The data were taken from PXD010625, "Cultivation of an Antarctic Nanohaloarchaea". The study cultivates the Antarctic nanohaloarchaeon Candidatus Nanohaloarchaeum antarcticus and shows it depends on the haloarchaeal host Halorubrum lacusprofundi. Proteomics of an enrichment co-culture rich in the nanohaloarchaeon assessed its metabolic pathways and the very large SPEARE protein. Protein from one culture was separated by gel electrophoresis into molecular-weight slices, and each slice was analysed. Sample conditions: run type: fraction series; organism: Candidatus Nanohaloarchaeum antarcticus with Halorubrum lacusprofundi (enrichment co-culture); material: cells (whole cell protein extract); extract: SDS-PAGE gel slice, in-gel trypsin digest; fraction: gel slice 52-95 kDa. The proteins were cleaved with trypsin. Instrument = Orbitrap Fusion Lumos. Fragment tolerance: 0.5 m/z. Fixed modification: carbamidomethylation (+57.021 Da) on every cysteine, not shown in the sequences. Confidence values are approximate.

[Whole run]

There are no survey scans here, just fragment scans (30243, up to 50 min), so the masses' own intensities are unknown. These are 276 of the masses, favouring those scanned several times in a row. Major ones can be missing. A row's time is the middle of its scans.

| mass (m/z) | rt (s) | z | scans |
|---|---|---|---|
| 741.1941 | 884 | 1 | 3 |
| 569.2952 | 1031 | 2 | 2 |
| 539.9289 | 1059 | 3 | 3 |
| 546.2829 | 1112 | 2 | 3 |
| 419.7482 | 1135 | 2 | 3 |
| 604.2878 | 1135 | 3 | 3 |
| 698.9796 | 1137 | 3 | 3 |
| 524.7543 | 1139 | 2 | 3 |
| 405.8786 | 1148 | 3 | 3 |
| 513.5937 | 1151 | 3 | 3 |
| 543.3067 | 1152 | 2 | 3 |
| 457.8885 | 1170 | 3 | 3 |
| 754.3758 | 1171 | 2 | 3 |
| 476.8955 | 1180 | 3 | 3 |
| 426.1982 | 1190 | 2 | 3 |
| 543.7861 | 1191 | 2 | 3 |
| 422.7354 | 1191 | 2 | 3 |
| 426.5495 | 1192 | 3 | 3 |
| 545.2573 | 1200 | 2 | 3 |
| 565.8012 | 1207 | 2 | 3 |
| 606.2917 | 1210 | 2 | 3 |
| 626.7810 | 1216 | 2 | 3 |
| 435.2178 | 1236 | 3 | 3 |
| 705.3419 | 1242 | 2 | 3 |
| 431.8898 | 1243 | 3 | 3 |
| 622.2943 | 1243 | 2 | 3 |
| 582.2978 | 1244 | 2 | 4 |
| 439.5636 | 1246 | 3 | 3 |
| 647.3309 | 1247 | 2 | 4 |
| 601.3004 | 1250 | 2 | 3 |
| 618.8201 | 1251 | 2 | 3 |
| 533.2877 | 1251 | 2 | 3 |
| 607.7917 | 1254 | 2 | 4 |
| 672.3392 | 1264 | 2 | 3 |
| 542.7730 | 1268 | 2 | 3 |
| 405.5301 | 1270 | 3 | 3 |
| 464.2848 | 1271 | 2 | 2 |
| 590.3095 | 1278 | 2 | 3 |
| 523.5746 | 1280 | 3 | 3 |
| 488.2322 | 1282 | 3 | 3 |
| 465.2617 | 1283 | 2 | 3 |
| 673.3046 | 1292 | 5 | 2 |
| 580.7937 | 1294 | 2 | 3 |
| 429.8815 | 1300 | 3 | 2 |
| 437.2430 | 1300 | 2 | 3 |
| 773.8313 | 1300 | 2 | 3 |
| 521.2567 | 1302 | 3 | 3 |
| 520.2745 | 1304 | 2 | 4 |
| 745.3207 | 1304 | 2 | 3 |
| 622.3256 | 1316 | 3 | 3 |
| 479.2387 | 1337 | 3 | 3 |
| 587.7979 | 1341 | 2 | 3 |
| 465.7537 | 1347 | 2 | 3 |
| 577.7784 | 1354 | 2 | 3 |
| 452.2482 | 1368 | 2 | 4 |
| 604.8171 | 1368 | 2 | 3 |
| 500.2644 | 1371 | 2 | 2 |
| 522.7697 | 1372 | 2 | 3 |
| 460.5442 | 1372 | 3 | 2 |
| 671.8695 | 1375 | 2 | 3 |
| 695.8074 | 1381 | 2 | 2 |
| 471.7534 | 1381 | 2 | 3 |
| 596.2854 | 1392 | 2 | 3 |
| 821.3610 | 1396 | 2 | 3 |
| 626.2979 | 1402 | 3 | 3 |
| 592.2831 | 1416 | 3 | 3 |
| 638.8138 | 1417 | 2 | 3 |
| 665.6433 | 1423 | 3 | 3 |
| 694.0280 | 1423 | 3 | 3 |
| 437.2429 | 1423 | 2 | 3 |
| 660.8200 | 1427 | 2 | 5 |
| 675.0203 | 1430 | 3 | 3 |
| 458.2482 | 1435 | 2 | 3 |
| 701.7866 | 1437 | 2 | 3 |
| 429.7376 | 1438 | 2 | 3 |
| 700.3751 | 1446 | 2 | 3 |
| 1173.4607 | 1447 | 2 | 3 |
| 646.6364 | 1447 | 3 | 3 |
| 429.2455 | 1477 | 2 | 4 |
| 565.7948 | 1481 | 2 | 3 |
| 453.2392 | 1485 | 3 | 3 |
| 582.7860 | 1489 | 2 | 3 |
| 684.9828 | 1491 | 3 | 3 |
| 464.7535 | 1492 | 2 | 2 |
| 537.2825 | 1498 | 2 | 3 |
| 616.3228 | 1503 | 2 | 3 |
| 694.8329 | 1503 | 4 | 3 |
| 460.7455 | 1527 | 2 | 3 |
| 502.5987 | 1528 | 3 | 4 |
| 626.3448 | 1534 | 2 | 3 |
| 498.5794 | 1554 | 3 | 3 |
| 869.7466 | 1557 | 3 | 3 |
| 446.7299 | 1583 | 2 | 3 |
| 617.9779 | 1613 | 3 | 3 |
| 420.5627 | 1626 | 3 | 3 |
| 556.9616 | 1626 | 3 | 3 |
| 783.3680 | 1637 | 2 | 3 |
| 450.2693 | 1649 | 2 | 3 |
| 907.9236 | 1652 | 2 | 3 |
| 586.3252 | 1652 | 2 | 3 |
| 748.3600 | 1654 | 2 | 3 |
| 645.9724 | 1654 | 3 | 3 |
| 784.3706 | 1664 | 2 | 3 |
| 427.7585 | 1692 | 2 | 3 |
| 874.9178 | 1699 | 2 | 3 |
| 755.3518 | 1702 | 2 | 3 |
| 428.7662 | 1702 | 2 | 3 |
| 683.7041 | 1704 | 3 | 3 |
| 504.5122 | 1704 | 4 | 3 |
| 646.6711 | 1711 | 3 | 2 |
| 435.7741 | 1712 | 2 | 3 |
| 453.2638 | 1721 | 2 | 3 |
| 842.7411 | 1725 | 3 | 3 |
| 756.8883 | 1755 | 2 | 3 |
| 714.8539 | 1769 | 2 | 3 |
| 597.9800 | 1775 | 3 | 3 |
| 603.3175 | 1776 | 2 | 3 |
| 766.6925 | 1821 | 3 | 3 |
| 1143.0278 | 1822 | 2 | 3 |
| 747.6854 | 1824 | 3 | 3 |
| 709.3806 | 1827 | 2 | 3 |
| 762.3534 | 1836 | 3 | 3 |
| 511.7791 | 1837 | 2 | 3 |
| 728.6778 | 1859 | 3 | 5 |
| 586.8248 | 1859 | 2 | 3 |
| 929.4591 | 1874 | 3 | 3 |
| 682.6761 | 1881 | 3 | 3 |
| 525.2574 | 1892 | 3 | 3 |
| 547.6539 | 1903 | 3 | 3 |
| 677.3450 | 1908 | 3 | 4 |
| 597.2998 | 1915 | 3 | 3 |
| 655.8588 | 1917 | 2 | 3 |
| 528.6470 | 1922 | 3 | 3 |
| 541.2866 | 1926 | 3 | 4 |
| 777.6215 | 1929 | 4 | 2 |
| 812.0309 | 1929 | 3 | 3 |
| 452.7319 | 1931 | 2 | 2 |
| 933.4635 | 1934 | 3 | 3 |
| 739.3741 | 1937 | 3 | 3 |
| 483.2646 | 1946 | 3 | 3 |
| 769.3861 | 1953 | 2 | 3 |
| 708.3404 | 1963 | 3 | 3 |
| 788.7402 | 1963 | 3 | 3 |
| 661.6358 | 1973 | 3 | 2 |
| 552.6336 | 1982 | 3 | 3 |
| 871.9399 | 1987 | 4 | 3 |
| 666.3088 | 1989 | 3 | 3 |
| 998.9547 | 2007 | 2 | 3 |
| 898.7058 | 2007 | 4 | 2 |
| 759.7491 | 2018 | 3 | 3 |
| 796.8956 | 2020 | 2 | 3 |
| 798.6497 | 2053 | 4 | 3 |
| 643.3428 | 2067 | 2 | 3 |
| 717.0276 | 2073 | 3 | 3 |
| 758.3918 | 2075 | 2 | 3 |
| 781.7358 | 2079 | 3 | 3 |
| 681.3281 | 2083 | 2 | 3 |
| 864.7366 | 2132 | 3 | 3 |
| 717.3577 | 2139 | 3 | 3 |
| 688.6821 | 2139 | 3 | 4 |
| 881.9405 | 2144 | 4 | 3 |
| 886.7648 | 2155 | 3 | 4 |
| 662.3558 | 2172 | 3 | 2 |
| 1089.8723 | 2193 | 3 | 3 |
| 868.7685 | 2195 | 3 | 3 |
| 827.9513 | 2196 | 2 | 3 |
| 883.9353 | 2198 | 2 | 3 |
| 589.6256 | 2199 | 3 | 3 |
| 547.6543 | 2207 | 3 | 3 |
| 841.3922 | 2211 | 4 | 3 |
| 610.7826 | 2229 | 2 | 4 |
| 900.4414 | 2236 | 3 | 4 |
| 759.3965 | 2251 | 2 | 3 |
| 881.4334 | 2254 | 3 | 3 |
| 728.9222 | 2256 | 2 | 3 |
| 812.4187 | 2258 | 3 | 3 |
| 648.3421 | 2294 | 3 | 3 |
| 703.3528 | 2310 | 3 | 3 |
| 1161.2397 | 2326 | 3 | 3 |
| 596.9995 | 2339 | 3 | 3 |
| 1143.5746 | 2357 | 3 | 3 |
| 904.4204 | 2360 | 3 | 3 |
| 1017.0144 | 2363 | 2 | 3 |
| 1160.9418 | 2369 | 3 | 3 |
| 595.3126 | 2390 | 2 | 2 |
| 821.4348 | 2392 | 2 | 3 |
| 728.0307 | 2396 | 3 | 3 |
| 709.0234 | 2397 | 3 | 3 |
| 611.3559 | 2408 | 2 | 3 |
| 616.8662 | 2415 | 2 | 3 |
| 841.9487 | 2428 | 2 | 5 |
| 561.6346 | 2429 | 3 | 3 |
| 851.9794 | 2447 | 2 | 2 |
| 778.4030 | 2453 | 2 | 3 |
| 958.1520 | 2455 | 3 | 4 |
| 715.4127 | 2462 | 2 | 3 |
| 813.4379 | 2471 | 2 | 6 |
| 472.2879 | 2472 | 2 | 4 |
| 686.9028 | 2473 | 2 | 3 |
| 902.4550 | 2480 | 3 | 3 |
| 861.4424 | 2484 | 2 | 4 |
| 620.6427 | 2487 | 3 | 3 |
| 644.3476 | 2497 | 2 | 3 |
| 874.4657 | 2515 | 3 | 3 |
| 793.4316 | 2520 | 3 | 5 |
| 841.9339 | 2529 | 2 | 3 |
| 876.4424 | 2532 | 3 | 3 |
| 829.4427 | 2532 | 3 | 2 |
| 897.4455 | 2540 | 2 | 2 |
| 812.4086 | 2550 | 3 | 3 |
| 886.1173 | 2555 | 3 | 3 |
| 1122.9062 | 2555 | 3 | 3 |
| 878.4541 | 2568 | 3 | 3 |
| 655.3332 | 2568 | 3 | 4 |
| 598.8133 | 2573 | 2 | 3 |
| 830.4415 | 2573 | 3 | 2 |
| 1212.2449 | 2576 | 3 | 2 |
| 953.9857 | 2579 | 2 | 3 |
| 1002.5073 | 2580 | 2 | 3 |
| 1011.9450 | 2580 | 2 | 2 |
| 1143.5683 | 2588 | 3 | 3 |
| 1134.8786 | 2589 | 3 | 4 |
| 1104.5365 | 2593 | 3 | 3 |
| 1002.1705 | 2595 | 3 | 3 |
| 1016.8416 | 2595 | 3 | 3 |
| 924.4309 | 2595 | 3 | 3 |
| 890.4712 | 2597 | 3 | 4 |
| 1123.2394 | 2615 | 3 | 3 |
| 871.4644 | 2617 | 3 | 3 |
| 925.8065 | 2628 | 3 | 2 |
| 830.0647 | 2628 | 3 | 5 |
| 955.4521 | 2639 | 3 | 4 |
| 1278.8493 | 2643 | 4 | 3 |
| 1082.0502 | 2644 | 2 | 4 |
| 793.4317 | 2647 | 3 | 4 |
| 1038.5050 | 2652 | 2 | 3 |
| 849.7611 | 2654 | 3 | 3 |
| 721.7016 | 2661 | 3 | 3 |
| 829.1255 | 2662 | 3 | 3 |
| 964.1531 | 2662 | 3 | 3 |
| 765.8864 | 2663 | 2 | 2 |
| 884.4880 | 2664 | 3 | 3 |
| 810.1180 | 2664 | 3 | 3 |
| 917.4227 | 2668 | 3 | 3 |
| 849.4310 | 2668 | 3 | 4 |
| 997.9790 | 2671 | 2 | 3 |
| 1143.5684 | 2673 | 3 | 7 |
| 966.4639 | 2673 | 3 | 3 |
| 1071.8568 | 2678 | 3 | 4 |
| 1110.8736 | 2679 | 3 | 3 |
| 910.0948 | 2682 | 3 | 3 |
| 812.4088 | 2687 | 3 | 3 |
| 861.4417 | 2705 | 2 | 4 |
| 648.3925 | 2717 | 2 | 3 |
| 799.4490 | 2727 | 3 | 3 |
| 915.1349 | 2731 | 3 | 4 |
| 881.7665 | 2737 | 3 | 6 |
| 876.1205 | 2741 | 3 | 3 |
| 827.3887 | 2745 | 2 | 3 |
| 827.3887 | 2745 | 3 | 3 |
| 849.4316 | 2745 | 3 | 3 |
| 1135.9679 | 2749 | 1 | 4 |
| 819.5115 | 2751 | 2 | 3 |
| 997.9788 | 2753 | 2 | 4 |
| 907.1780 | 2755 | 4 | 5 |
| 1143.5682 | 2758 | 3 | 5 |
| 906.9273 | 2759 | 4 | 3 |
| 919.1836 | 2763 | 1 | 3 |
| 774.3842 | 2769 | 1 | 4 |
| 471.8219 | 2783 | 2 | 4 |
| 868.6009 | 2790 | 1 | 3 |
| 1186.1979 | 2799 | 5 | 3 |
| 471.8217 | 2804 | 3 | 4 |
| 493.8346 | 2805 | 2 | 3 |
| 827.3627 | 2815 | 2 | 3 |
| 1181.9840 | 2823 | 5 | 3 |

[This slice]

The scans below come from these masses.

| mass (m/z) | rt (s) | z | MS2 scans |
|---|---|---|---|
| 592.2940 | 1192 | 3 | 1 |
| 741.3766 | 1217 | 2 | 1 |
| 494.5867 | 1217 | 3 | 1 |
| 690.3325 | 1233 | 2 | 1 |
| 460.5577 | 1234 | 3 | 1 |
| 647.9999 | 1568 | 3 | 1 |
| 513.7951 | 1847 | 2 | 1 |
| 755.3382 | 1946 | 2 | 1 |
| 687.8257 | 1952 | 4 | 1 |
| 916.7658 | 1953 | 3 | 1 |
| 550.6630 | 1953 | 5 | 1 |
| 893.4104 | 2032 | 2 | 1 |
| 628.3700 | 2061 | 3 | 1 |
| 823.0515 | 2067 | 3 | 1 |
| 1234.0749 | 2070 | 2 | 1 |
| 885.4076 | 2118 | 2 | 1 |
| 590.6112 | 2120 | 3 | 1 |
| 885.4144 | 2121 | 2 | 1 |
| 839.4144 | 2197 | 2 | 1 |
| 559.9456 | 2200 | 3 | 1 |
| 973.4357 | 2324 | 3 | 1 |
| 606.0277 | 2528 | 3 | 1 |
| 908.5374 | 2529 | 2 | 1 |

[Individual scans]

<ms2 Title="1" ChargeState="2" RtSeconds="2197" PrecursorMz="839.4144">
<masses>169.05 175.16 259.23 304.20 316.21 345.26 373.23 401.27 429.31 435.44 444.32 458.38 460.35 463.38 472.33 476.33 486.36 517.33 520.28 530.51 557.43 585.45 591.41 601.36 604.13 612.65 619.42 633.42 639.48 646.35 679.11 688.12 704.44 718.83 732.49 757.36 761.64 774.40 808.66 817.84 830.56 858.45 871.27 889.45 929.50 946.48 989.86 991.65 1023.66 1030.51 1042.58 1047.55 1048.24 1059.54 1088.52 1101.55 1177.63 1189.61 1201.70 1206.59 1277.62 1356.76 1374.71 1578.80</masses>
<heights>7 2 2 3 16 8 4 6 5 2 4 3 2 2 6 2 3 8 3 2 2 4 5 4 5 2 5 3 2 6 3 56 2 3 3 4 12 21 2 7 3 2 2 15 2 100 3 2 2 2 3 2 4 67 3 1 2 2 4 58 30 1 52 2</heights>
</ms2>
Labelled peaks: 175.16 (y1+ +R); 345.26 (y3+ +AV); 460.35 (y4+ +D); 517.33 (y5+ +G); 646.35 (y6+ +E); 774.40 (y7+ +Q); 889.45 (y8+ +D); 946.48 (y9+ +G); 1059.54 (y10+ +L); 530.51 (y10++); 1206.59 (y11+ +F); 1277.62 (y12+ +A); 1374.71 (y13+ +P); 688.12 (y13++); 761.64 (y14++ +F); 1578.80 (y15+ +G); 304.20 (b3+ +VGF); 401.27 (b4+ +P); 472.33 (b5+ +A); 619.42 (b6+ +F); 732.49 (b7+ +L); 757.36 (y7-NH3+); 929.50 (y9-NH3+); 1042.58 (y10-NH3+); 1189.61 (y11-NH3+); 1356.76 (y13-H2O+); 601.36 (b6-H2O+); 1201.70 (b12-NH3+); 373.23 (a4+); 444.32 (a5+); 591.41 (a6+); 704.44 (a7+); 830.56 (prec-H2O++)
Candidate sequences: {"VGFPAFLGDQEGDAVR": "near certain, 99%"}

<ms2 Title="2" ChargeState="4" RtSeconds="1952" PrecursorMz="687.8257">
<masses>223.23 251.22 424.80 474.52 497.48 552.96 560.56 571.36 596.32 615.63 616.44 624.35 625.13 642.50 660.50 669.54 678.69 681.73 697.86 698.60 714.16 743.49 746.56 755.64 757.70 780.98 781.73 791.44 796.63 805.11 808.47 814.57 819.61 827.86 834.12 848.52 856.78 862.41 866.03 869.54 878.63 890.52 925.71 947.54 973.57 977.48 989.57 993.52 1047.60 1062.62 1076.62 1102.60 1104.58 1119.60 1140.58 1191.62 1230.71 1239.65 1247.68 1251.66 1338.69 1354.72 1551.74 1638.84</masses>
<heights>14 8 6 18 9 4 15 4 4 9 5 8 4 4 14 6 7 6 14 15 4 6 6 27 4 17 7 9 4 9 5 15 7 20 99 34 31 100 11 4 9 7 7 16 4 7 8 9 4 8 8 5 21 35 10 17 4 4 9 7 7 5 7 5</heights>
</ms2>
Labelled peaks: 660.50 (y5+); 791.44 (y6+ +M); 848.52 (y7+ +G); 424.80 (y7++); 947.54 (y8+ +V); 474.52 (y8++); 1062.62 (y9+ +D); 1119.60 (y10+ +G); 560.56 (y10++); 1247.68 (y11+ +Q); 697.86 (y12++ +F); 755.64 (y13++ +D); 805.11 (y14++ +V); 714.16 (y18+++); 780.98 (y20+++ +AE); 814.57 (y21+++ +T); 251.22 (b2+ +YS); 993.52 (b9+); 1140.58 (b10+ +F); 1239.65 (b11+ +V); 1354.72 (b12+ +D); 642.50 (y5-H2O+); 1102.60 (y10-NH3+); 1230.71 (y11-NH3+); 746.56 (y13-H2O++); 869.54 (y15-H2O++); 223.23 (a2+); 497.48 (b9++ or y4+); 624.35 (y11++ or y16+++); 862.41 (y23+++ or b23-H2O+++); 878.63 (y15++ or b8+)
Candidate sequences: {"YSGTAERLDFVDFQGDVGMYGHRK": "near certain, 99%"}

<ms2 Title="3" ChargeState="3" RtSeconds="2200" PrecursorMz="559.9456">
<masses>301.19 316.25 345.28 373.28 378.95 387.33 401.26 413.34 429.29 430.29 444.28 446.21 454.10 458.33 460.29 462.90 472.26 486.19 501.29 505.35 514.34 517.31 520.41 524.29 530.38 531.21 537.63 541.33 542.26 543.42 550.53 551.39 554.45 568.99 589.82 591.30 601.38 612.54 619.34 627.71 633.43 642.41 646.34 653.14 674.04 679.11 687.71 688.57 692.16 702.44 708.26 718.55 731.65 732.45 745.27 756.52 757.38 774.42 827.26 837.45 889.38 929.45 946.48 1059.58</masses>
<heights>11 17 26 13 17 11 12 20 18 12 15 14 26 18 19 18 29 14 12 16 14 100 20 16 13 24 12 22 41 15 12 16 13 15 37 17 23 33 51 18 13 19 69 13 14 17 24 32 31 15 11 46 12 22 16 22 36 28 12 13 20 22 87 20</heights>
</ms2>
The same neutral mass as scan 1, in a different charge state and at about the same time. The peaks in common include that scan's y4+, y5+, y6+, y7+, y8+, y9+, y10+ and y10++.
Labelled peaks: 345.28 (y3+ +AVR); 460.29 (y4+ +D); 517.31 (y5+ +G); 646.34 (y6+ +E); 774.42 (y7+ +Q); 889.38 (y8+ +D); 946.48 (y9+ +G); 1059.58 (y10+ +L); 530.38 (y10++); 401.26 (b4+); 472.26 (b5+ +A); 619.34 (b6+ +F); 732.45 (b7+ +L); 757.38 (y7-NH3+); 601.38 (b6-H2O+); 373.28 (a4+)
Candidate sequences: {"VGFPAFLGDQEGDAVR": "near certain, 99%"}

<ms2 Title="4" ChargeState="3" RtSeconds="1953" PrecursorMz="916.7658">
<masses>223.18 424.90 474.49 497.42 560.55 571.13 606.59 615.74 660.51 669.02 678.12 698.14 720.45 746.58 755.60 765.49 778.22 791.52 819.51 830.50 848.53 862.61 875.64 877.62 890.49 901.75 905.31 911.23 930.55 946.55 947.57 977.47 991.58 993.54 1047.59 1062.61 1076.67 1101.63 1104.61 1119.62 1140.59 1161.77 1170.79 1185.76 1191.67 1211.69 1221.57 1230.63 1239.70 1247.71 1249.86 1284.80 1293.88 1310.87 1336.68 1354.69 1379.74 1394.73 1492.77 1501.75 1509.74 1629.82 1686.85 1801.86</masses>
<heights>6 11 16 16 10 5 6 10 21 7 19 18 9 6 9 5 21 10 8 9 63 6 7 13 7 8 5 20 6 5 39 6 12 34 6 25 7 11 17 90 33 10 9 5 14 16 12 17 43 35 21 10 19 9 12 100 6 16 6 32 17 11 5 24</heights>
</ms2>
The same neutral mass as scan 2, in a different charge state and at about the same time. Shared peaks include scan 2's y8+, y8++, y9+, y10+, y10++, y11+, y12++ and y13++.
Labelled peaks: 660.51 (y5+); 791.52 (y6+ +M); 848.53 (y7+ +G); 424.90 (y7++); 947.57 (y8+ +V); 474.49 (y8++); 1062.61 (y9+ +D); 1119.62 (y10+ +G); 560.55 (y10++); 1247.71 (y11+ +Q); 1394.73 (y12+ +F); 698.14 (y12++); 1509.74 (y13+ +D); 755.60 (y13++); 1170.79 (y20++); 1249.86 (y22++ +GT); 765.49 (b7+); 993.54 (b9+ +LD); 1140.59 (b10+ +F); 571.13 (b10++); 1239.70 (b11+ +V); 1354.69 (b12+ +D); 678.12 (b12++); 1501.75 (b13+ +F); 1629.82 (b14+ +Q); 1686.85 (b15+ +G); 1801.86 (b16+ +D); 901.75 (b16++); 830.50 (y7-H2O+); 930.55 (y8-NH3+); 1101.63 (y10-H2O+); 1230.63 (y11-NH3+); 1492.77 (y13-NH3+); 746.58 (y13-H2O++); 1161.77 (y20-H2O++); 1336.68 (b12-H2O+); 669.02 (b12-H2O++); 223.18 (a2+); 1211.69 (a11+); 497.42 (y4+ or b9++); 1221.57 (b11-H2O+ or y21++); 911.23 (prec-H2O+++)
Candidate sequences: {"YSGTAERLDFVDFQGDVGMYGHRK": "near certain, 99%"}

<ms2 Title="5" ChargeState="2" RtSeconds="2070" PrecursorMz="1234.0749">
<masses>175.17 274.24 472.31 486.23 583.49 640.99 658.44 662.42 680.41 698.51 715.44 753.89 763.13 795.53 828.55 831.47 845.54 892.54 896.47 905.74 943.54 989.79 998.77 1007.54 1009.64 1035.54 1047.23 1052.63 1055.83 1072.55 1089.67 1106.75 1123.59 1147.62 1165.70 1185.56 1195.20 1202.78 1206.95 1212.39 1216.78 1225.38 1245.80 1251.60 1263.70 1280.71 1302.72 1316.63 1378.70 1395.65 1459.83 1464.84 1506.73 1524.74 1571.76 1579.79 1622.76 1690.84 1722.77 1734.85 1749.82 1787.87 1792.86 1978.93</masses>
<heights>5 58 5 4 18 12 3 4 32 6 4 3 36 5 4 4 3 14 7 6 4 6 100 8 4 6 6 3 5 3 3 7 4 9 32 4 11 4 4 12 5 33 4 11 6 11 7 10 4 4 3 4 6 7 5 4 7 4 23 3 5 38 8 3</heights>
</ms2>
Labelled peaks: 175.17 (y1+ +R); 274.24 (y2+ +V); 680.41 (y5+ +QYD); 795.53 (y6+ +D); 896.47 (y7+ +T); 1052.63 (y8+ +R); 1165.70 (y9+ +I); 1280.71 (y10+ +D); 640.99 (y10++); 1395.65 (y11+ +D); 1524.74 (y12+ +E); 763.13 (y12++); 998.77 (y16++); 1106.75 (y18++ +TD); 472.31 (b5+); 658.44 (b6+ +W); 715.44 (b7+ +G); 828.55 (b8+ +L); 943.54 (b9+ +D); 1072.55 (b10+ +E); 1302.72 (b12+ +DD); 1571.76 (b14+ +IR); 1787.87 (b16+ +TD); 662.42 (y5-H2O+); 1035.54 (y8-NH3+); 1147.62 (y9-H2O+); 1263.70 (y10-NH3+); 1378.70 (y11-NH3+); 1506.73 (y12-H2O+); 753.89 (y12-H2O++); 1622.76 (y13-NH3+); 1734.85 (y14-H2O+); 1792.86 (y15-NH3+); 1978.93 (y16-NH3+); 1225.38 (prec-H2O++)
Candidate sequences: {"AALTDWGLDEDDIRTDQYDVR": "near certain, 99%"}

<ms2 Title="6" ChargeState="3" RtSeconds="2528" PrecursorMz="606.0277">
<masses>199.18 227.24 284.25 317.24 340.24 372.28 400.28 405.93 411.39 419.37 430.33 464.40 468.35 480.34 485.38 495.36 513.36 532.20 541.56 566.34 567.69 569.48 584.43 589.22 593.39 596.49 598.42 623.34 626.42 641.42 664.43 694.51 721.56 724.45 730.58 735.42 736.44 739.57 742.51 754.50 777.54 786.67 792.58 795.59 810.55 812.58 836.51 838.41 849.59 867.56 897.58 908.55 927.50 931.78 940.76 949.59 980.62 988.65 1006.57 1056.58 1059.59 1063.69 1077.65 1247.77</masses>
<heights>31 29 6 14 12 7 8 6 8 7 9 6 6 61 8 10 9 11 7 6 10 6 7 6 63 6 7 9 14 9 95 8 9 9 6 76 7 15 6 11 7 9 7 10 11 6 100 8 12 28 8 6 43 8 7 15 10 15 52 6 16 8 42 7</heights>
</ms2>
Labelled peaks: 317.24 (y3+ +AAR); 480.34 (y4+ +Y); 593.39 (y5+ +I); 664.43 (y6+ +A); 735.42 (y7+ +A); 836.51 (y8+ +T); 949.59 (y9+ +L); 1006.57 (y10+ +G); 1077.65 (y11+ +A); 1247.77 (y13+ +GI); 795.59 (y17++); 227.24 (b2+ +LI); 340.24 (b3+ +I); 411.39 (b4+ +A); 468.35 (b5+ +G); 569.48 (b6+ +T); 626.42 (b7+ +G); 739.57 (b8+ +I); 810.55 (b9+ +A); 405.93 (b9++); 867.56 (b10+ +G); 980.62 (b11+ +L); 541.56 (b12++ +T); 1059.59 (y11-H2O+); 694.51 (y15-H2O++); 721.56 (b8-H2O+); 792.58 (b9-H2O+); 849.59 (b10-H2O+); 1063.69 (b12-H2O+); 812.58 (b18-H2O++); 199.18 (a2+); 598.42 (a7+); 736.44 (y7+ iso1)
Candidate sequences: {"LIIAGTGIAGLTAAIYAAR": "near certain, 99%"}

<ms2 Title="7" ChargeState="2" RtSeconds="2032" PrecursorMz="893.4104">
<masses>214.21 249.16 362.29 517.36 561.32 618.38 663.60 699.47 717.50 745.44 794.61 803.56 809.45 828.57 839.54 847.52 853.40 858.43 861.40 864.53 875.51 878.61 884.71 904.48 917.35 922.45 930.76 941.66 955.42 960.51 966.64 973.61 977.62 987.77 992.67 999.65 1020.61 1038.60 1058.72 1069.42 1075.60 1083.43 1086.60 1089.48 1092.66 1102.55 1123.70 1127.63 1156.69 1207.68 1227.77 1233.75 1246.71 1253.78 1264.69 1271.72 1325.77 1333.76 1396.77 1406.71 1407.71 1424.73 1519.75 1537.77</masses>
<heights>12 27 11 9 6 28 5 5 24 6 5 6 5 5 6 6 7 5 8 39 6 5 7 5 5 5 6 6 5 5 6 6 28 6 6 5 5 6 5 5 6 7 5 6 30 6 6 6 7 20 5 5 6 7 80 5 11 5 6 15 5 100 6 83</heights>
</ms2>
Labelled peaks: 517.36 (y4+); 618.38 (y5+ +T); 717.50 (y6+ +V); 864.53 (y7+ +F); 977.62 (y8+ +L); 1092.66 (y9+ +D); 1207.68 (y10+ +D); 1264.69 (y11+ +G); 1424.73 (y12+ +C); 1537.77 (y13+ +I); 249.16 (b2+ +TM(ox)); 362.29 (b3+ +I); 809.45 (b7+); 922.45 (b8+ +L); 1069.42 (b9+ +F); 699.47 (y6-H2O+); 847.52 (y7-NH3+); 960.51 (y8-NH3+); 1075.60 (y9-NH3+); 1246.71 (y11-H2O+); 1406.71 (y12-H2O+); 1519.75 (y13-H2O+); 561.32 (b5-H2O+); 904.48 (b8-H2O+)
Candidate sequences: {"TM(ox)ICGDDLFVTNVER": "near certain, 99%"}

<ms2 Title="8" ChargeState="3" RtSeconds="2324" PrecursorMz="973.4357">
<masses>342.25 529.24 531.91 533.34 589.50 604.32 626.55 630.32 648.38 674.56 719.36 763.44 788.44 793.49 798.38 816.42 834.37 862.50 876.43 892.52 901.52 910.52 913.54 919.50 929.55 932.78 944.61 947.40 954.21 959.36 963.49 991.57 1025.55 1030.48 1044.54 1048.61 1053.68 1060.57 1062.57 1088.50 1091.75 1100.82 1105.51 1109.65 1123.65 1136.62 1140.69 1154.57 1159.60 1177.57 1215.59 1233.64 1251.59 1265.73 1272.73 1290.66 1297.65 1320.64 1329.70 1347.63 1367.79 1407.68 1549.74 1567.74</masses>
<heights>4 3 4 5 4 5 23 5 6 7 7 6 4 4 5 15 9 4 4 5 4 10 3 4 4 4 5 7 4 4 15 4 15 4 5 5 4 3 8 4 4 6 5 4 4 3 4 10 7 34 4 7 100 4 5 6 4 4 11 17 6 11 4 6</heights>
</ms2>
Labelled peaks: 533.34 (y5+); 648.38 (y6+ +D); 763.44 (y7+ +D); 910.52 (y8+ +F); 1025.55 (y9+ +D); 1154.57 (y10+ +E); 1251.59 (y11+ +P); 626.55 (y11++); 1407.68 (y13+ +GV); 529.24 (b6+); 630.32 (b7+ +T); 816.42 (b9+ +GE); 963.49 (b10+ +F); 1062.57 (b11+ +V); 1177.57 (b12+ +D); 1290.66 (b13+ +L); 1347.63 (b14+ +G); 674.56 (b14++); 1567.74 (b16+ +YG); 834.37 (b17++ +V); 892.52 (y8-H2O+); 1233.64 (y11-H2O+); 798.38 (b9-H2O+); 1044.54 (b11-H2O+); 1159.60 (b12-H2O+); 1272.73 (b13-H2O+); 1329.70 (b14-H2O+); 1549.74 (b16-H2O+); 788.44 (a9+)
Candidate sequences: {"SPSGEATGEFVDLGYGVPEDFDDDLTGK picked at isotope +1": "near certain, 99%"}

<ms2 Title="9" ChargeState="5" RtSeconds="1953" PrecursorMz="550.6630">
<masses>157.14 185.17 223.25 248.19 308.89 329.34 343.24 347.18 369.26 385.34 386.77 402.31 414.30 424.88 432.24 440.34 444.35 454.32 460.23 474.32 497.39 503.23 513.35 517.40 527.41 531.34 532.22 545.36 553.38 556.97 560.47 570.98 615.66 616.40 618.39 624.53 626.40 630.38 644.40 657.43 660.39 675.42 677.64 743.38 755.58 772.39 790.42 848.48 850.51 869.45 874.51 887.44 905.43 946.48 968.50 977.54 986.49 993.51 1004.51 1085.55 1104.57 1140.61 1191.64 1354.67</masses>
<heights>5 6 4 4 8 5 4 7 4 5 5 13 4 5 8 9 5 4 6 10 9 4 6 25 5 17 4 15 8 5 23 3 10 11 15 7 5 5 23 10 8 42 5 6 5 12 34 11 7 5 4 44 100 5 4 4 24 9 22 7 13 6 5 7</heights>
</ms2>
Labelled peaks: 440.34 (y3+ +HRK); 497.39 (y4+ +G); 660.39 (y5+ +Y); 848.48 (y7+ +GM); 424.88 (y7++); 474.32 (y8++ +V); 560.47 (y10++ +GD); 755.58 (y13++ +DFQ); 993.51 (b9+); 1140.61 (b10+ +F); 570.98 (b10++); 1354.67 (b12+ +VD); 869.45 (y15-H2O++); 223.25 (a2+); 850.51 (a8+)
Candidate sequences: {"YSGTAERLDFVDFQGDVGMYGHRK picked at isotope +1": "near certain, 99%"}

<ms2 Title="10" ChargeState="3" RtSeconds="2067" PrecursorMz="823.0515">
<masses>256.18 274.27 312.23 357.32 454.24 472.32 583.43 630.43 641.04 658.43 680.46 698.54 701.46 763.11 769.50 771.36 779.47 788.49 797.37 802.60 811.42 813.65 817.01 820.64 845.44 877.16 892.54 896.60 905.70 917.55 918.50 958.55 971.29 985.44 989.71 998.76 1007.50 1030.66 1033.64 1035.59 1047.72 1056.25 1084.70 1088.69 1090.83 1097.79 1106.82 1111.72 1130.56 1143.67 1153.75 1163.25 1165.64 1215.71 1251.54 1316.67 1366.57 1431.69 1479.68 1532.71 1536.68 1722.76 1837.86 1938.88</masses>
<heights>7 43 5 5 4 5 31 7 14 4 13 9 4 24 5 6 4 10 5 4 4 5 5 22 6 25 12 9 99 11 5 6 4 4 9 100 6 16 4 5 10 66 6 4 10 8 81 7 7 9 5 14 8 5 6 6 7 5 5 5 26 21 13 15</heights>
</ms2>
The same neutral mass as scan 5, at another charge and at about the same time. Shared peaks include scan 5's b6+, y2+, y5+, y9+, y10++, y12++, y16++ and y18++.
Labelled peaks: 274.27 (y2+ +VR); 680.46 (y5+ +QYD); 1165.64 (y9+); 583.43 (y9++); 641.04 (y10++ +D); 698.54 (y11++ +D); 763.11 (y12++ +E); 820.64 (y13++ +D); 877.16 (y14++ +L); 905.70 (y15++ +G); 998.76 (y16++ +W); 1056.25 (y17++ +D); 1106.82 (y18++ +T); 1163.25 (y19++ +L); 357.32 (b4+); 472.32 (b5+ +D); 658.43 (b6+ +W); 958.55 (b17++); 1035.59 (y8-NH3+); 989.71 (y16-H2O++); 454.24 (b5-H2O+); 1088.69 (b19-H2O++); 896.60 (y7+ or y15-H2O++); 1097.79 (b19++ or y18-H2O++)
Candidate sequences: {"AALTDWGLDEDDIRTDQYDVR": "near certain, 99%"}

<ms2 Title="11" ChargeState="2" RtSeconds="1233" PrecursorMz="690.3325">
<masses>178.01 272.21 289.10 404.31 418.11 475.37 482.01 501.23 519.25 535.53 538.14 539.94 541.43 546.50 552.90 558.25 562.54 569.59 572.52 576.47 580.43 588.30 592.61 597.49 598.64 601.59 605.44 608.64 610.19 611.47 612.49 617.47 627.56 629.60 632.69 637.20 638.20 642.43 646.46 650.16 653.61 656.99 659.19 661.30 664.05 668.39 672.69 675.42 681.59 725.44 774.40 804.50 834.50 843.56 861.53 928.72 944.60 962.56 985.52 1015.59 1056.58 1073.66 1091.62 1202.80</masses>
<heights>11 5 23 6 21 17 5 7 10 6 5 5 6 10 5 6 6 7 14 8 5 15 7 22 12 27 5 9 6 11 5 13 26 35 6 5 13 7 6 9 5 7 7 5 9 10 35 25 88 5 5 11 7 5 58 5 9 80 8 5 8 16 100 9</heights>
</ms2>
Labelled peaks: 404.31 (y3+ +TRK); 475.37 (y4+ +A); 588.30 (y5+ +I); 675.42 (y6+ +S); 804.50 (y7+ +E); 861.53 (y8+ +G); 962.56 (y9+ +T); 482.01 (y9++); 1091.62 (y10+ +E); 546.50 (y10++); 289.10 (b2+ +CQ); 418.11 (b3+ +E); 519.25 (b4+ +T); 617.47 (b11++); 843.56 (y8-H2O+); 944.60 (y9-H2O+); 1073.66 (y10-H2O+); 601.59 (y11-H2O++); 272.21 (b2-NH3+); 501.23 (b4-H2O+); 558.25 (b5-H2O+); 774.40 (b7-H2O+); 681.59 (prec-H2O++)
Candidate sequences: {"CQETGESIATRK": "near certain, 99%"}

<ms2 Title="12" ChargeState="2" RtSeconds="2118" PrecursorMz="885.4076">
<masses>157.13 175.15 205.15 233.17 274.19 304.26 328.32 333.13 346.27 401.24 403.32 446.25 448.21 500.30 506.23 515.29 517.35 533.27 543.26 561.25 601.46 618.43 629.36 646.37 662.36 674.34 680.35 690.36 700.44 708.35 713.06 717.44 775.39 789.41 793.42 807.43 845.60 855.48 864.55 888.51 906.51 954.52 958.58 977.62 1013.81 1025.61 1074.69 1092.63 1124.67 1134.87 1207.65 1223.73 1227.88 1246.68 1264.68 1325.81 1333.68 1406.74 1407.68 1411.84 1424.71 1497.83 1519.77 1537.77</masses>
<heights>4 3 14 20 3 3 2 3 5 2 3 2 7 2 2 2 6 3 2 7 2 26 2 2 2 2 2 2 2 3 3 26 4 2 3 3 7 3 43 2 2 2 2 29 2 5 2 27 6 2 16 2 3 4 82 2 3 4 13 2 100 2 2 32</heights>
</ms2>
Compared with scan 7, this peptide measures about 16.01 Da lighter. Recurring here: that scan's y6+, y7+, y8+, y9+, y10+, y11+, y12+ and y13+. Moved by the same mass: that scan's b2+ to 233.17, b3+ to 346.27, b7+ to 793.42, b8+ to 906.51.
Labelled peaks: 175.15 (y1+ +R); 304.26 (y2+ +E); 403.32 (y3+ +V); 517.35 (y4+ +N); 618.43 (y5+ +T); 717.44 (y6+ +V); 864.55 (y7+ +F); 977.62 (y8+ +L); 1092.63 (y9+ +D); 1207.65 (y10+ +D); 1264.68 (y11+ +G); 1424.71 (y12+ +C); 713.06 (y12++); 1537.77 (y13+ +I); 233.17 (b2+ +TM); 346.27 (b3+ +I); 506.23 (b4+ +C); 793.42 (b7+ +GDD); 906.51 (b8+ +L); 157.13 (y1-H2O+); 1246.68 (y11-H2O+); 1406.74 (y12-H2O+); 1407.68 (y12-NH3+); 1519.77 (y13-H2O+); 775.39 (b7-H2O+); 205.15 (a2+); 1124.67 (a10+)
Candidate sequences: {"TMICGDDLFVTNVER": "very likely, 90%"}

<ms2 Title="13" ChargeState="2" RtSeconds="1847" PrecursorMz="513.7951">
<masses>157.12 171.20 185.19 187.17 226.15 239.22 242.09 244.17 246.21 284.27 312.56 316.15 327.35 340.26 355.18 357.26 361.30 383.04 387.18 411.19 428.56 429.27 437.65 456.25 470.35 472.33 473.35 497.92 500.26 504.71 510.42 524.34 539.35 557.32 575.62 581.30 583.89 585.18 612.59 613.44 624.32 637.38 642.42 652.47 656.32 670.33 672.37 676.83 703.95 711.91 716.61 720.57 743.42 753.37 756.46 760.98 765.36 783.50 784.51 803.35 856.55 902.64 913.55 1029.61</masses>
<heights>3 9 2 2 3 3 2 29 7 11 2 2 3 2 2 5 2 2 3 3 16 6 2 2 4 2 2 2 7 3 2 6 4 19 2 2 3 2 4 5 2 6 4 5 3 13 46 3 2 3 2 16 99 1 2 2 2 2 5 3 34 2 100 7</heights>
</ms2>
Labelled peaks: 244.17 (y2+ +PK); 357.26 (y3+ +L); 557.32 (y5+ +EA); 672.37 (y6+ +D); 743.42 (y7+ +A); 856.55 (y8+ +L); 913.55 (y9+ +G); 171.20 (b2+ +LG); 284.27 (b3+ +L); 470.35 (b5+ +AD); 670.33 (b7+ +EA); 783.50 (b8+ +L); 226.15 (y2-H2O+); 340.26 (y3-NH3+); 539.35 (y5-H2O+); 581.30 (b6-H2O+); 652.47 (b7-H2O+); 765.36 (b8-H2O+); 327.35 (a4+); 642.42 (a7+); 428.56 (y8++ or y4+)
Candidate sequences: {"LGLADEALPK": "very likely, 85%", "LGIADEALPK": "long shot, 15%"}

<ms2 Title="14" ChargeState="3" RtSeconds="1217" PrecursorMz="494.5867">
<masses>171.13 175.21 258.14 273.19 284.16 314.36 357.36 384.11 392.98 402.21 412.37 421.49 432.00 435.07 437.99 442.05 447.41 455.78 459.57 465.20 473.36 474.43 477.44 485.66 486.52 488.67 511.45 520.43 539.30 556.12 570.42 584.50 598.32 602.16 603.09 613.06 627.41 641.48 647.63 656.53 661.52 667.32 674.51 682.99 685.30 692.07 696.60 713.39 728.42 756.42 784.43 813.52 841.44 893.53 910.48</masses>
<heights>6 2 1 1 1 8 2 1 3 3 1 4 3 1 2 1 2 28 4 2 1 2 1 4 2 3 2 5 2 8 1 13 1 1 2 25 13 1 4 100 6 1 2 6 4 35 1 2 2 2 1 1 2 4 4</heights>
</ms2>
Labelled peaks: 627.41 (y6+); 314.36 (y6++); 910.48 (y9+ +PAD); 455.78 (y9++); 520.43 (y10++ +E); 584.50 (y12++ +GA); 613.06 (y13++ +G); 656.53 (y14++ +S); 692.07 (y15++ +A); 171.13 (b2+ +VA); 511.45 (y10-H2O++); 682.99 (y15-H2O++)
Candidate sequences: {"VASGGAEPADAPAGRR": "near certain, 99%"}

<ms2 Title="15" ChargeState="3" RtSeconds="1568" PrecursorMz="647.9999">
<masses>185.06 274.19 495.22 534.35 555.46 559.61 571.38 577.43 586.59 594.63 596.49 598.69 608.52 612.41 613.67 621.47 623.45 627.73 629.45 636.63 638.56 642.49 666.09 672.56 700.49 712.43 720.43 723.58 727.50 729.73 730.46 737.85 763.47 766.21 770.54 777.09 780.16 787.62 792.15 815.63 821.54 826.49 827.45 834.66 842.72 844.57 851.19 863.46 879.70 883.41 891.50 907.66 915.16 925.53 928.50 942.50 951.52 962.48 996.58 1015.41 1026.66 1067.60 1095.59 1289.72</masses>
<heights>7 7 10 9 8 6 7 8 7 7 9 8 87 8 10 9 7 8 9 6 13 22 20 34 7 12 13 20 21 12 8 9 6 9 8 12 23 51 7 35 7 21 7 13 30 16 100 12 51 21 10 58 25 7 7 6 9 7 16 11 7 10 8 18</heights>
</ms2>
Labelled peaks: 274.19 (y2+ +VR); 495.22 (y8++); 559.61 (y9++ +E); 608.52 (y10++ +P); 666.09 (y11++ +D); 723.58 (y12++ +D); 780.16 (y13++ +I); 815.63 (y14++ +A); 851.19 (y15++ +A); 907.66 (y16++ +L); 612.41 (b6+); 727.50 (b7+ +D); 770.54 (b14++)
Candidate sequences: {"KLAAIDDPEERAETEVR": "near certain, 99%"}

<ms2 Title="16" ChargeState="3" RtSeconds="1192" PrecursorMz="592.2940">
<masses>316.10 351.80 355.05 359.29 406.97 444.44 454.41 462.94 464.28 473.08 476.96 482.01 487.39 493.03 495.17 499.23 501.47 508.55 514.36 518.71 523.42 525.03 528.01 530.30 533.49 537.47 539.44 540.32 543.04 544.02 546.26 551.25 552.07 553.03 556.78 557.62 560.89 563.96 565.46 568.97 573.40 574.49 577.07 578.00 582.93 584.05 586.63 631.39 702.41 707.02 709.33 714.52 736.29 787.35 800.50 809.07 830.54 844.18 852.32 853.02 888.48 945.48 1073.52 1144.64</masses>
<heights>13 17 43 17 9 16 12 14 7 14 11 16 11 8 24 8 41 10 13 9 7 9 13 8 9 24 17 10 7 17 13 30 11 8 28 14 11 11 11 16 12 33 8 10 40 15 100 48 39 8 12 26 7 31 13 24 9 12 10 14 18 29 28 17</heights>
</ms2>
Labelled peaks: 359.29 (y3+ +PSR); 487.39 (y4+ +K); 574.49 (y5+ +S); 631.39 (y6+ +G); 702.41 (y7+ +A); 351.80 (y7++); 830.54 (y8+ +Q); 444.44 (y9++ +G); 501.47 (y14+++); 809.07 (y15++ +D); 568.97 (y16+++ +S); 787.35 (b7+); 888.48 (b8+ +T); 945.48 (b9+ +G); 1073.52 (b10+ +Q); 537.47 (b10++); 1144.64 (b11+ +A); 464.28 (b9-H2O++); 563.96 (b11-H2O++); 586.63 (prec-H2O+++)
Candidate sequences: {"ASDDRIETGQAGSKPSR": "near certain, 99%"}

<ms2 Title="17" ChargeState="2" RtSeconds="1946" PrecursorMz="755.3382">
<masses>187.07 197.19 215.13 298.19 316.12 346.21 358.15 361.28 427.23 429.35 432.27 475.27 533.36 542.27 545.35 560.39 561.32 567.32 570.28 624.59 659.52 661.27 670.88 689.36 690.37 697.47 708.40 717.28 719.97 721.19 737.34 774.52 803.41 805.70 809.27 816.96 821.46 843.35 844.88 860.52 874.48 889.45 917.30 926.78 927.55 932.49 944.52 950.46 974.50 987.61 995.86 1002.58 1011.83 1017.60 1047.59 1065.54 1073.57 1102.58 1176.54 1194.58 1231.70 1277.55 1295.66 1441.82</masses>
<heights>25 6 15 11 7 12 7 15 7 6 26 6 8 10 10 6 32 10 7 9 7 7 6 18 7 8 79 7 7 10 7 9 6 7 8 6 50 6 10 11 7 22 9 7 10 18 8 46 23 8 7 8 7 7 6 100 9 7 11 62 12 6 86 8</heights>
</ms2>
Labelled peaks: 361.28 (y3+ +GER); 432.27 (y4+ +A); 561.32 (y5+ +E); 708.40 (y6+ +F); 821.46 (y7+ +L); 950.46 (y8+ +E); 1065.54 (y9+ +D); 533.36 (y9++); 1194.58 (y10+ +E); 1295.66 (y11+ +T); 215.13 (b2+ +DV); 316.12 (b3+ +T); 560.39 (b5+ +ED); 689.36 (b6+ +E); 803.41 (y7-H2O+); 932.49 (y8-H2O+); 1047.59 (y9-H2O+); 1176.54 (y10-H2O+); 1277.55 (y11-H2O+); 197.19 (b2-H2O+); 298.19 (b3-H2O+); 427.23 (b4-H2O+); 542.27 (b5-H2O+); 187.07 (a2+); 661.27 (a6+)
Candidate sequences: {"DVTEDELFEAGER": "near certain, 99%"}

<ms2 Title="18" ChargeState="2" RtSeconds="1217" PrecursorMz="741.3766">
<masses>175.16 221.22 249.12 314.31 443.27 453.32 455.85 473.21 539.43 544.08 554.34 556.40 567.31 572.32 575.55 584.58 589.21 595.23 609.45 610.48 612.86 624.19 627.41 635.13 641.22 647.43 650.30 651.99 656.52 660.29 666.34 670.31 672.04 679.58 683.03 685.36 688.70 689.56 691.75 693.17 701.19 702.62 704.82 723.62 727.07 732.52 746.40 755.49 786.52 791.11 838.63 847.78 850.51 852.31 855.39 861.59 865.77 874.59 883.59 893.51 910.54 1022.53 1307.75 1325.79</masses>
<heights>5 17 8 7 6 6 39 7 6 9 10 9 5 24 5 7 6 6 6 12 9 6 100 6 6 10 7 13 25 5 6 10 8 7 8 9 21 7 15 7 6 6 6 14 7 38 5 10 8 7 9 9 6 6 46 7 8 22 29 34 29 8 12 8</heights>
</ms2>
Same neutral mass as scan 14, in a different charge state and at about the same time. Recurring here: scan 14's y6+, y9+, y9++, y12++, y13++, y14++ and y15++.
Labelled peaks: 175.16 (y1+ +R); 556.40 (y5+); 627.41 (y6+ +A); 910.54 (y9+ +PAD); 455.85 (y9++); 584.58 (y12++ +GAE); 612.86 (y13++ +G); 656.52 (y14++ +S); 691.75 (y15++ +A); 443.27 (b6+); 572.32 (b7+ +E); 855.39 (b10+ +PAD); 1307.75 (b15+); 314.31 (y2-NH3+); 539.43 (y5-NH3+); 609.45 (y6-H2O+); 610.48 (y6-NH3+); 893.51 (y9-NH3+); 1022.53 (y10-NH3+); 647.43 (y14-H2O++); 554.34 (b7-H2O+); 732.52 (prec-H2O++)
Candidate sequences: {"VASGGAEPADAPAGRR": "near certain, 99%"}

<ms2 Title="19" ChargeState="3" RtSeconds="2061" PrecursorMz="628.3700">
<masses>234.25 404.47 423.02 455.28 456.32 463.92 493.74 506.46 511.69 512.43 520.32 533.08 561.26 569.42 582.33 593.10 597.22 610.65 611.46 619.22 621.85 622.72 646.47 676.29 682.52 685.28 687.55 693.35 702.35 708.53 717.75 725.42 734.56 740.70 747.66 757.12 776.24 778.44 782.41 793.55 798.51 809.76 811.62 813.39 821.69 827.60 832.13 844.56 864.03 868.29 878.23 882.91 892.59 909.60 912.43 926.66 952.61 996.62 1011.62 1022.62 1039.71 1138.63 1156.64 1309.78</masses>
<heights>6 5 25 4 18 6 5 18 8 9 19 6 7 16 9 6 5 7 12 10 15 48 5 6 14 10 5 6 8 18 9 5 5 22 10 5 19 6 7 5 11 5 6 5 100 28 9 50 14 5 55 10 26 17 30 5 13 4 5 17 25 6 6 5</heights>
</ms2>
Labelled peaks: 234.25 (y2+ +SK); 646.47 (y6+); 747.66 (y7+ +T); 844.56 (y8+ +P); 423.02 (y8++); 821.69 (y15++); 878.23 (y16++ +I); 813.39 (b7+); 926.66 (b8+ +L); 463.92 (b8++); 1039.71 (b9+ +L); 520.32 (b9++); 619.22 (b11++ +PT); 740.70 (b13++ +LE); 776.24 (b14++ +A); 1022.62 (b9-NH3+); 622.72 (prec-H2O+++)
Candidate sequences: {"KISNVRDLLPTLEAVSK": "near certain, 99%"}

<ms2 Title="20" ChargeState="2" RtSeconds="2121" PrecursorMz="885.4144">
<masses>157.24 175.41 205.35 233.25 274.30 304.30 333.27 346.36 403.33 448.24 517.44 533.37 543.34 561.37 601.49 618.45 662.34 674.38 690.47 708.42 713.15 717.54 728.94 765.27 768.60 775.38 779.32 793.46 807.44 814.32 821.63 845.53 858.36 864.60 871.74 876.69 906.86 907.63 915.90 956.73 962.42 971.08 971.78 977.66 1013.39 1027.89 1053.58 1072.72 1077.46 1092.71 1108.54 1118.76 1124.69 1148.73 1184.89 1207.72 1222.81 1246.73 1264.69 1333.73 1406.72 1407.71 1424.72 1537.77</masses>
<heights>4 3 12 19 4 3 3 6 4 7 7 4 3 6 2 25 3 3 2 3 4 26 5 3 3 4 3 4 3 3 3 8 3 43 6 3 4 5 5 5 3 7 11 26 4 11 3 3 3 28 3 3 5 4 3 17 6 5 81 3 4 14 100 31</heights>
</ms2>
The same precursor as scan 12 and at about the same time. Shared peaks include scan 12's y7+, y8+, y9+, y10+, y11+, y12+, y12++ and y13+.
Labelled peaks: 304.30 (y2+ +ER); 403.33 (y3+ +V); 517.44 (y4+ +N); 618.45 (y5+ +T); 717.54 (y6+ +V); 864.60 (y7+ +F); 977.66 (y8+ +L); 1092.71 (y9+ +D); 1207.72 (y10+ +D); 1264.69 (y11+ +G); 1424.72 (y12+ +C); 713.15 (y12++); 1537.77 (y13+ +I); 233.25 (b2+ +TM); 346.36 (b3+ +I); 793.46 (b7+); 1053.58 (b9+ +LF); 157.24 (y1-H2O+); 601.49 (y5-NH3+); 1246.73 (y11-H2O+); 1406.72 (y12-H2O+); 1407.71 (y12-NH3+); 775.38 (b7-H2O+); 205.35 (a2+); 1124.69 (a10+); 876.69 (prec-H2O++)
Candidate sequences: {"TMICGDDLFVTNVER": "near certain, 99%"}

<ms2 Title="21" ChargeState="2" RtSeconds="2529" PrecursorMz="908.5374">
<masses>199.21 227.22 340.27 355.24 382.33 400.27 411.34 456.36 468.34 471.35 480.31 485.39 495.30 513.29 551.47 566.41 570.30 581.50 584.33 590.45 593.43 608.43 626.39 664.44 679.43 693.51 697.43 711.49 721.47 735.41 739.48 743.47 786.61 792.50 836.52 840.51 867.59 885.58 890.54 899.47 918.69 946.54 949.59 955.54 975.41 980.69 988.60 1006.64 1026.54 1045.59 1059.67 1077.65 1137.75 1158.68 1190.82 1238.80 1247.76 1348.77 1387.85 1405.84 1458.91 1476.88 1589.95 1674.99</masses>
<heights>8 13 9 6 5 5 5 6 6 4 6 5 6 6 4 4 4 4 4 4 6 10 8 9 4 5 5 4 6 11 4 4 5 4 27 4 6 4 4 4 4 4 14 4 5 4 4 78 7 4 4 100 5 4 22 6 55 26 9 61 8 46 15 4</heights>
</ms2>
The same neutral mass as scan 6, in a different charge state and at about the same time. Recurring here: that scan's y5+, y6+, y7+, y8+, y9+, y10+, y11+ and y13+.
Labelled peaks: 480.31 (y4+); 593.43 (y5+ +I); 664.44 (y6+ +A); 735.41 (y7+ +A); 836.52 (y8+ +T); 949.59 (y9+ +L); 1006.64 (y10+ +G); 1077.65 (y11+ +A); 1190.82 (y12+ +I); 1247.76 (y13+ +G); 1348.77 (y14+ +T); 1405.84 (y15+ +G); 1476.88 (y16+ +A); 1589.95 (y17+ +I); 227.22 (b2+ +LI); 340.27 (b3+ +I); 411.34 (b4+ +A); 468.34 (b5+ +G); 626.39 (b7+ +TG); 739.48 (b8+ +I); 867.59 (b10+ +AG); 980.69 (b11+ +L); 988.60 (y10-H2O+); 1059.67 (y11-H2O+); 1387.85 (y15-H2O+); 1458.91 (y16-H2O+); 551.47 (b6-H2O+); 608.43 (b7-H2O+); 721.47 (b8-H2O+); 792.50 (b9-H2O+); 199.21 (a2+); 711.49 (a8+)
Candidate sequences: {"LIIAGTGIAGLTAAIYAAR": "near certain, 99%"}

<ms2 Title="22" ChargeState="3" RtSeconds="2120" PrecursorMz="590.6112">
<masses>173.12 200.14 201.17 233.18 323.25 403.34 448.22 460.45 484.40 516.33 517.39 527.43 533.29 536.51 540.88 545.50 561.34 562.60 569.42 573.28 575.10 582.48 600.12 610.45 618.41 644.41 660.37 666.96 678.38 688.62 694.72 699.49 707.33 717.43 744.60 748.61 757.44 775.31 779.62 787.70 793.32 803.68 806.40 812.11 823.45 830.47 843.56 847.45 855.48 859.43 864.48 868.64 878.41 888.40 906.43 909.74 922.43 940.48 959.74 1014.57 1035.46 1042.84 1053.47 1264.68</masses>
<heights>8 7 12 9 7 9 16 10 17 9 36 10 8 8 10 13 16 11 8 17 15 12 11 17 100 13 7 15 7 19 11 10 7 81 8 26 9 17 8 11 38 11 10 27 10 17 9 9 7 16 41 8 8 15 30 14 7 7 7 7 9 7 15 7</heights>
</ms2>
The same neutral mass as scan 20, in a different charge state and at about the same time. Recurring here: scan 20's b7+, b9+, y3+, y4+, y5+, y6+, y7+ and y11+.
Labelled peaks: 403.34 (y3+ +VER); 517.39 (y4+ +N); 618.41 (y5+ +T); 717.43 (y6+ +V); 864.48 (y7+ +F); 1264.68 (y11+); 233.18 (b2+ +TM); 678.38 (b6+); 793.32 (b7+ +D); 906.43 (b8+ +L); 1053.47 (b9+ +F); 527.43 (b9++); 699.49 (y6-H2O+); 847.45 (y7-NH3+); 660.37 (b6-H2O+); 775.31 (b7-H2O+); 888.40 (b8-H2O+); 1035.46 (b9-H2O+)
Candidate sequences: {"TMICGDDLFVTNVER": "near certain, 99%"}

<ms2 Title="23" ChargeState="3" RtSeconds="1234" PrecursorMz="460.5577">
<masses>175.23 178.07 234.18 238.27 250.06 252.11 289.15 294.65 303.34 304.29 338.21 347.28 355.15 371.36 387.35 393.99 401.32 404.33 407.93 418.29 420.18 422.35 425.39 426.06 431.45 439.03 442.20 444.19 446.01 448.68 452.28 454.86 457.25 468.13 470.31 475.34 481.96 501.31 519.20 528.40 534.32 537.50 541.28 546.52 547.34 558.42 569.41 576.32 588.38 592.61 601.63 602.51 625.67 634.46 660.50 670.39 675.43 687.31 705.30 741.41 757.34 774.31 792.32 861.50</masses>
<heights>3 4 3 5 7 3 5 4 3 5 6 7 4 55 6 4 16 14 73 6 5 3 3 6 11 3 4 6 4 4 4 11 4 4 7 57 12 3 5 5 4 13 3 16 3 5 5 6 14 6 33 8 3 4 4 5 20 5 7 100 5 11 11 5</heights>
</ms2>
Same neutral mass as scan 11, at another charge and at about the same time. Shared peaks include that scan's b4+, y3+, y4+, y5+, y6+, y8+, y9++ and y10++.
Labelled peaks: 303.34 (y2+ +RK); 404.33 (y3+ +T); 475.34 (y4+ +A); 588.38 (y5+ +I); 675.43 (y6+ +S); 338.21 (y6++); 861.50 (y8+ +GE); 431.45 (y8++); 481.96 (y9++ +T); 546.52 (y10++ +E); 289.15 (b2+ +CQ); 418.29 (b3+ +E); 519.20 (b4+ +T); 576.32 (b5+ +G); 705.30 (b6+ +E); 792.32 (b7+ +S); 537.50 (y10-H2O++); 687.31 (b6-H2O+); 774.31 (b7-H2O+); 454.86 (prec-H2O+++)
Candidate sequences: {"CQETGESIATRK": "near certain, 99%"}

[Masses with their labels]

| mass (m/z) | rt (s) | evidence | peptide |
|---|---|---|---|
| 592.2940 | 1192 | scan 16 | ASDDRIETGQAGSKPSR |
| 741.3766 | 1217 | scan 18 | VASGGAEPADAPAGRR |
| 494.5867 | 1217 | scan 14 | VASGGAEPADAPAGRR |
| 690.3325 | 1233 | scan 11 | CQETGESIATRK |
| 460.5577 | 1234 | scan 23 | CQETGESIATRK |
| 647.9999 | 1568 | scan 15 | KLAAIDDPEERAETEVR |
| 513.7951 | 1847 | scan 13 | LGLADEALPK |
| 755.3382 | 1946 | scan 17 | DVTEDELFEAGER |
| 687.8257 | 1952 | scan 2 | YSGTAERLDFVDFQGDVGMYGHRK |
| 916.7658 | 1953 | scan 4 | YSGTAERLDFVDFQGDVGMYGHRK |
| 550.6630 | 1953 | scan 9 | YSGTAERLDFVDFQGDVGMYGHRK picked at isotope +1 |
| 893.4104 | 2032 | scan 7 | TM(ox)ICGDDLFVTNVER |
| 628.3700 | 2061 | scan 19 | KISNVRDLLPTLEAVSK |
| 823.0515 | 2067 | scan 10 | AALTDWGLDEDDIRTDQYDVR |
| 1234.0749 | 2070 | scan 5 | AALTDWGLDEDDIRTDQYDVR |
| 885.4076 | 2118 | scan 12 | TMICGDDLFVTNVER |
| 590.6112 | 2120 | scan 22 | TMICGDDLFVTNVER |
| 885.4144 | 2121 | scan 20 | TMICGDDLFVTNVER |
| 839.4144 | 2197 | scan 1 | VGFPAFLGDQEGDAVR |
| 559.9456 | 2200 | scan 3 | VGFPAFLGDQEGDAVR |
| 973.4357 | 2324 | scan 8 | SPSGEATGEFVDLGYGVPEDFDDDLTGK picked at isotope +1 |
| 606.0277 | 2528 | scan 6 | LIIAGTGIAGLTAAIYAAR |
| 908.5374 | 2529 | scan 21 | LIIAGTGIAGLTAAIYAAR |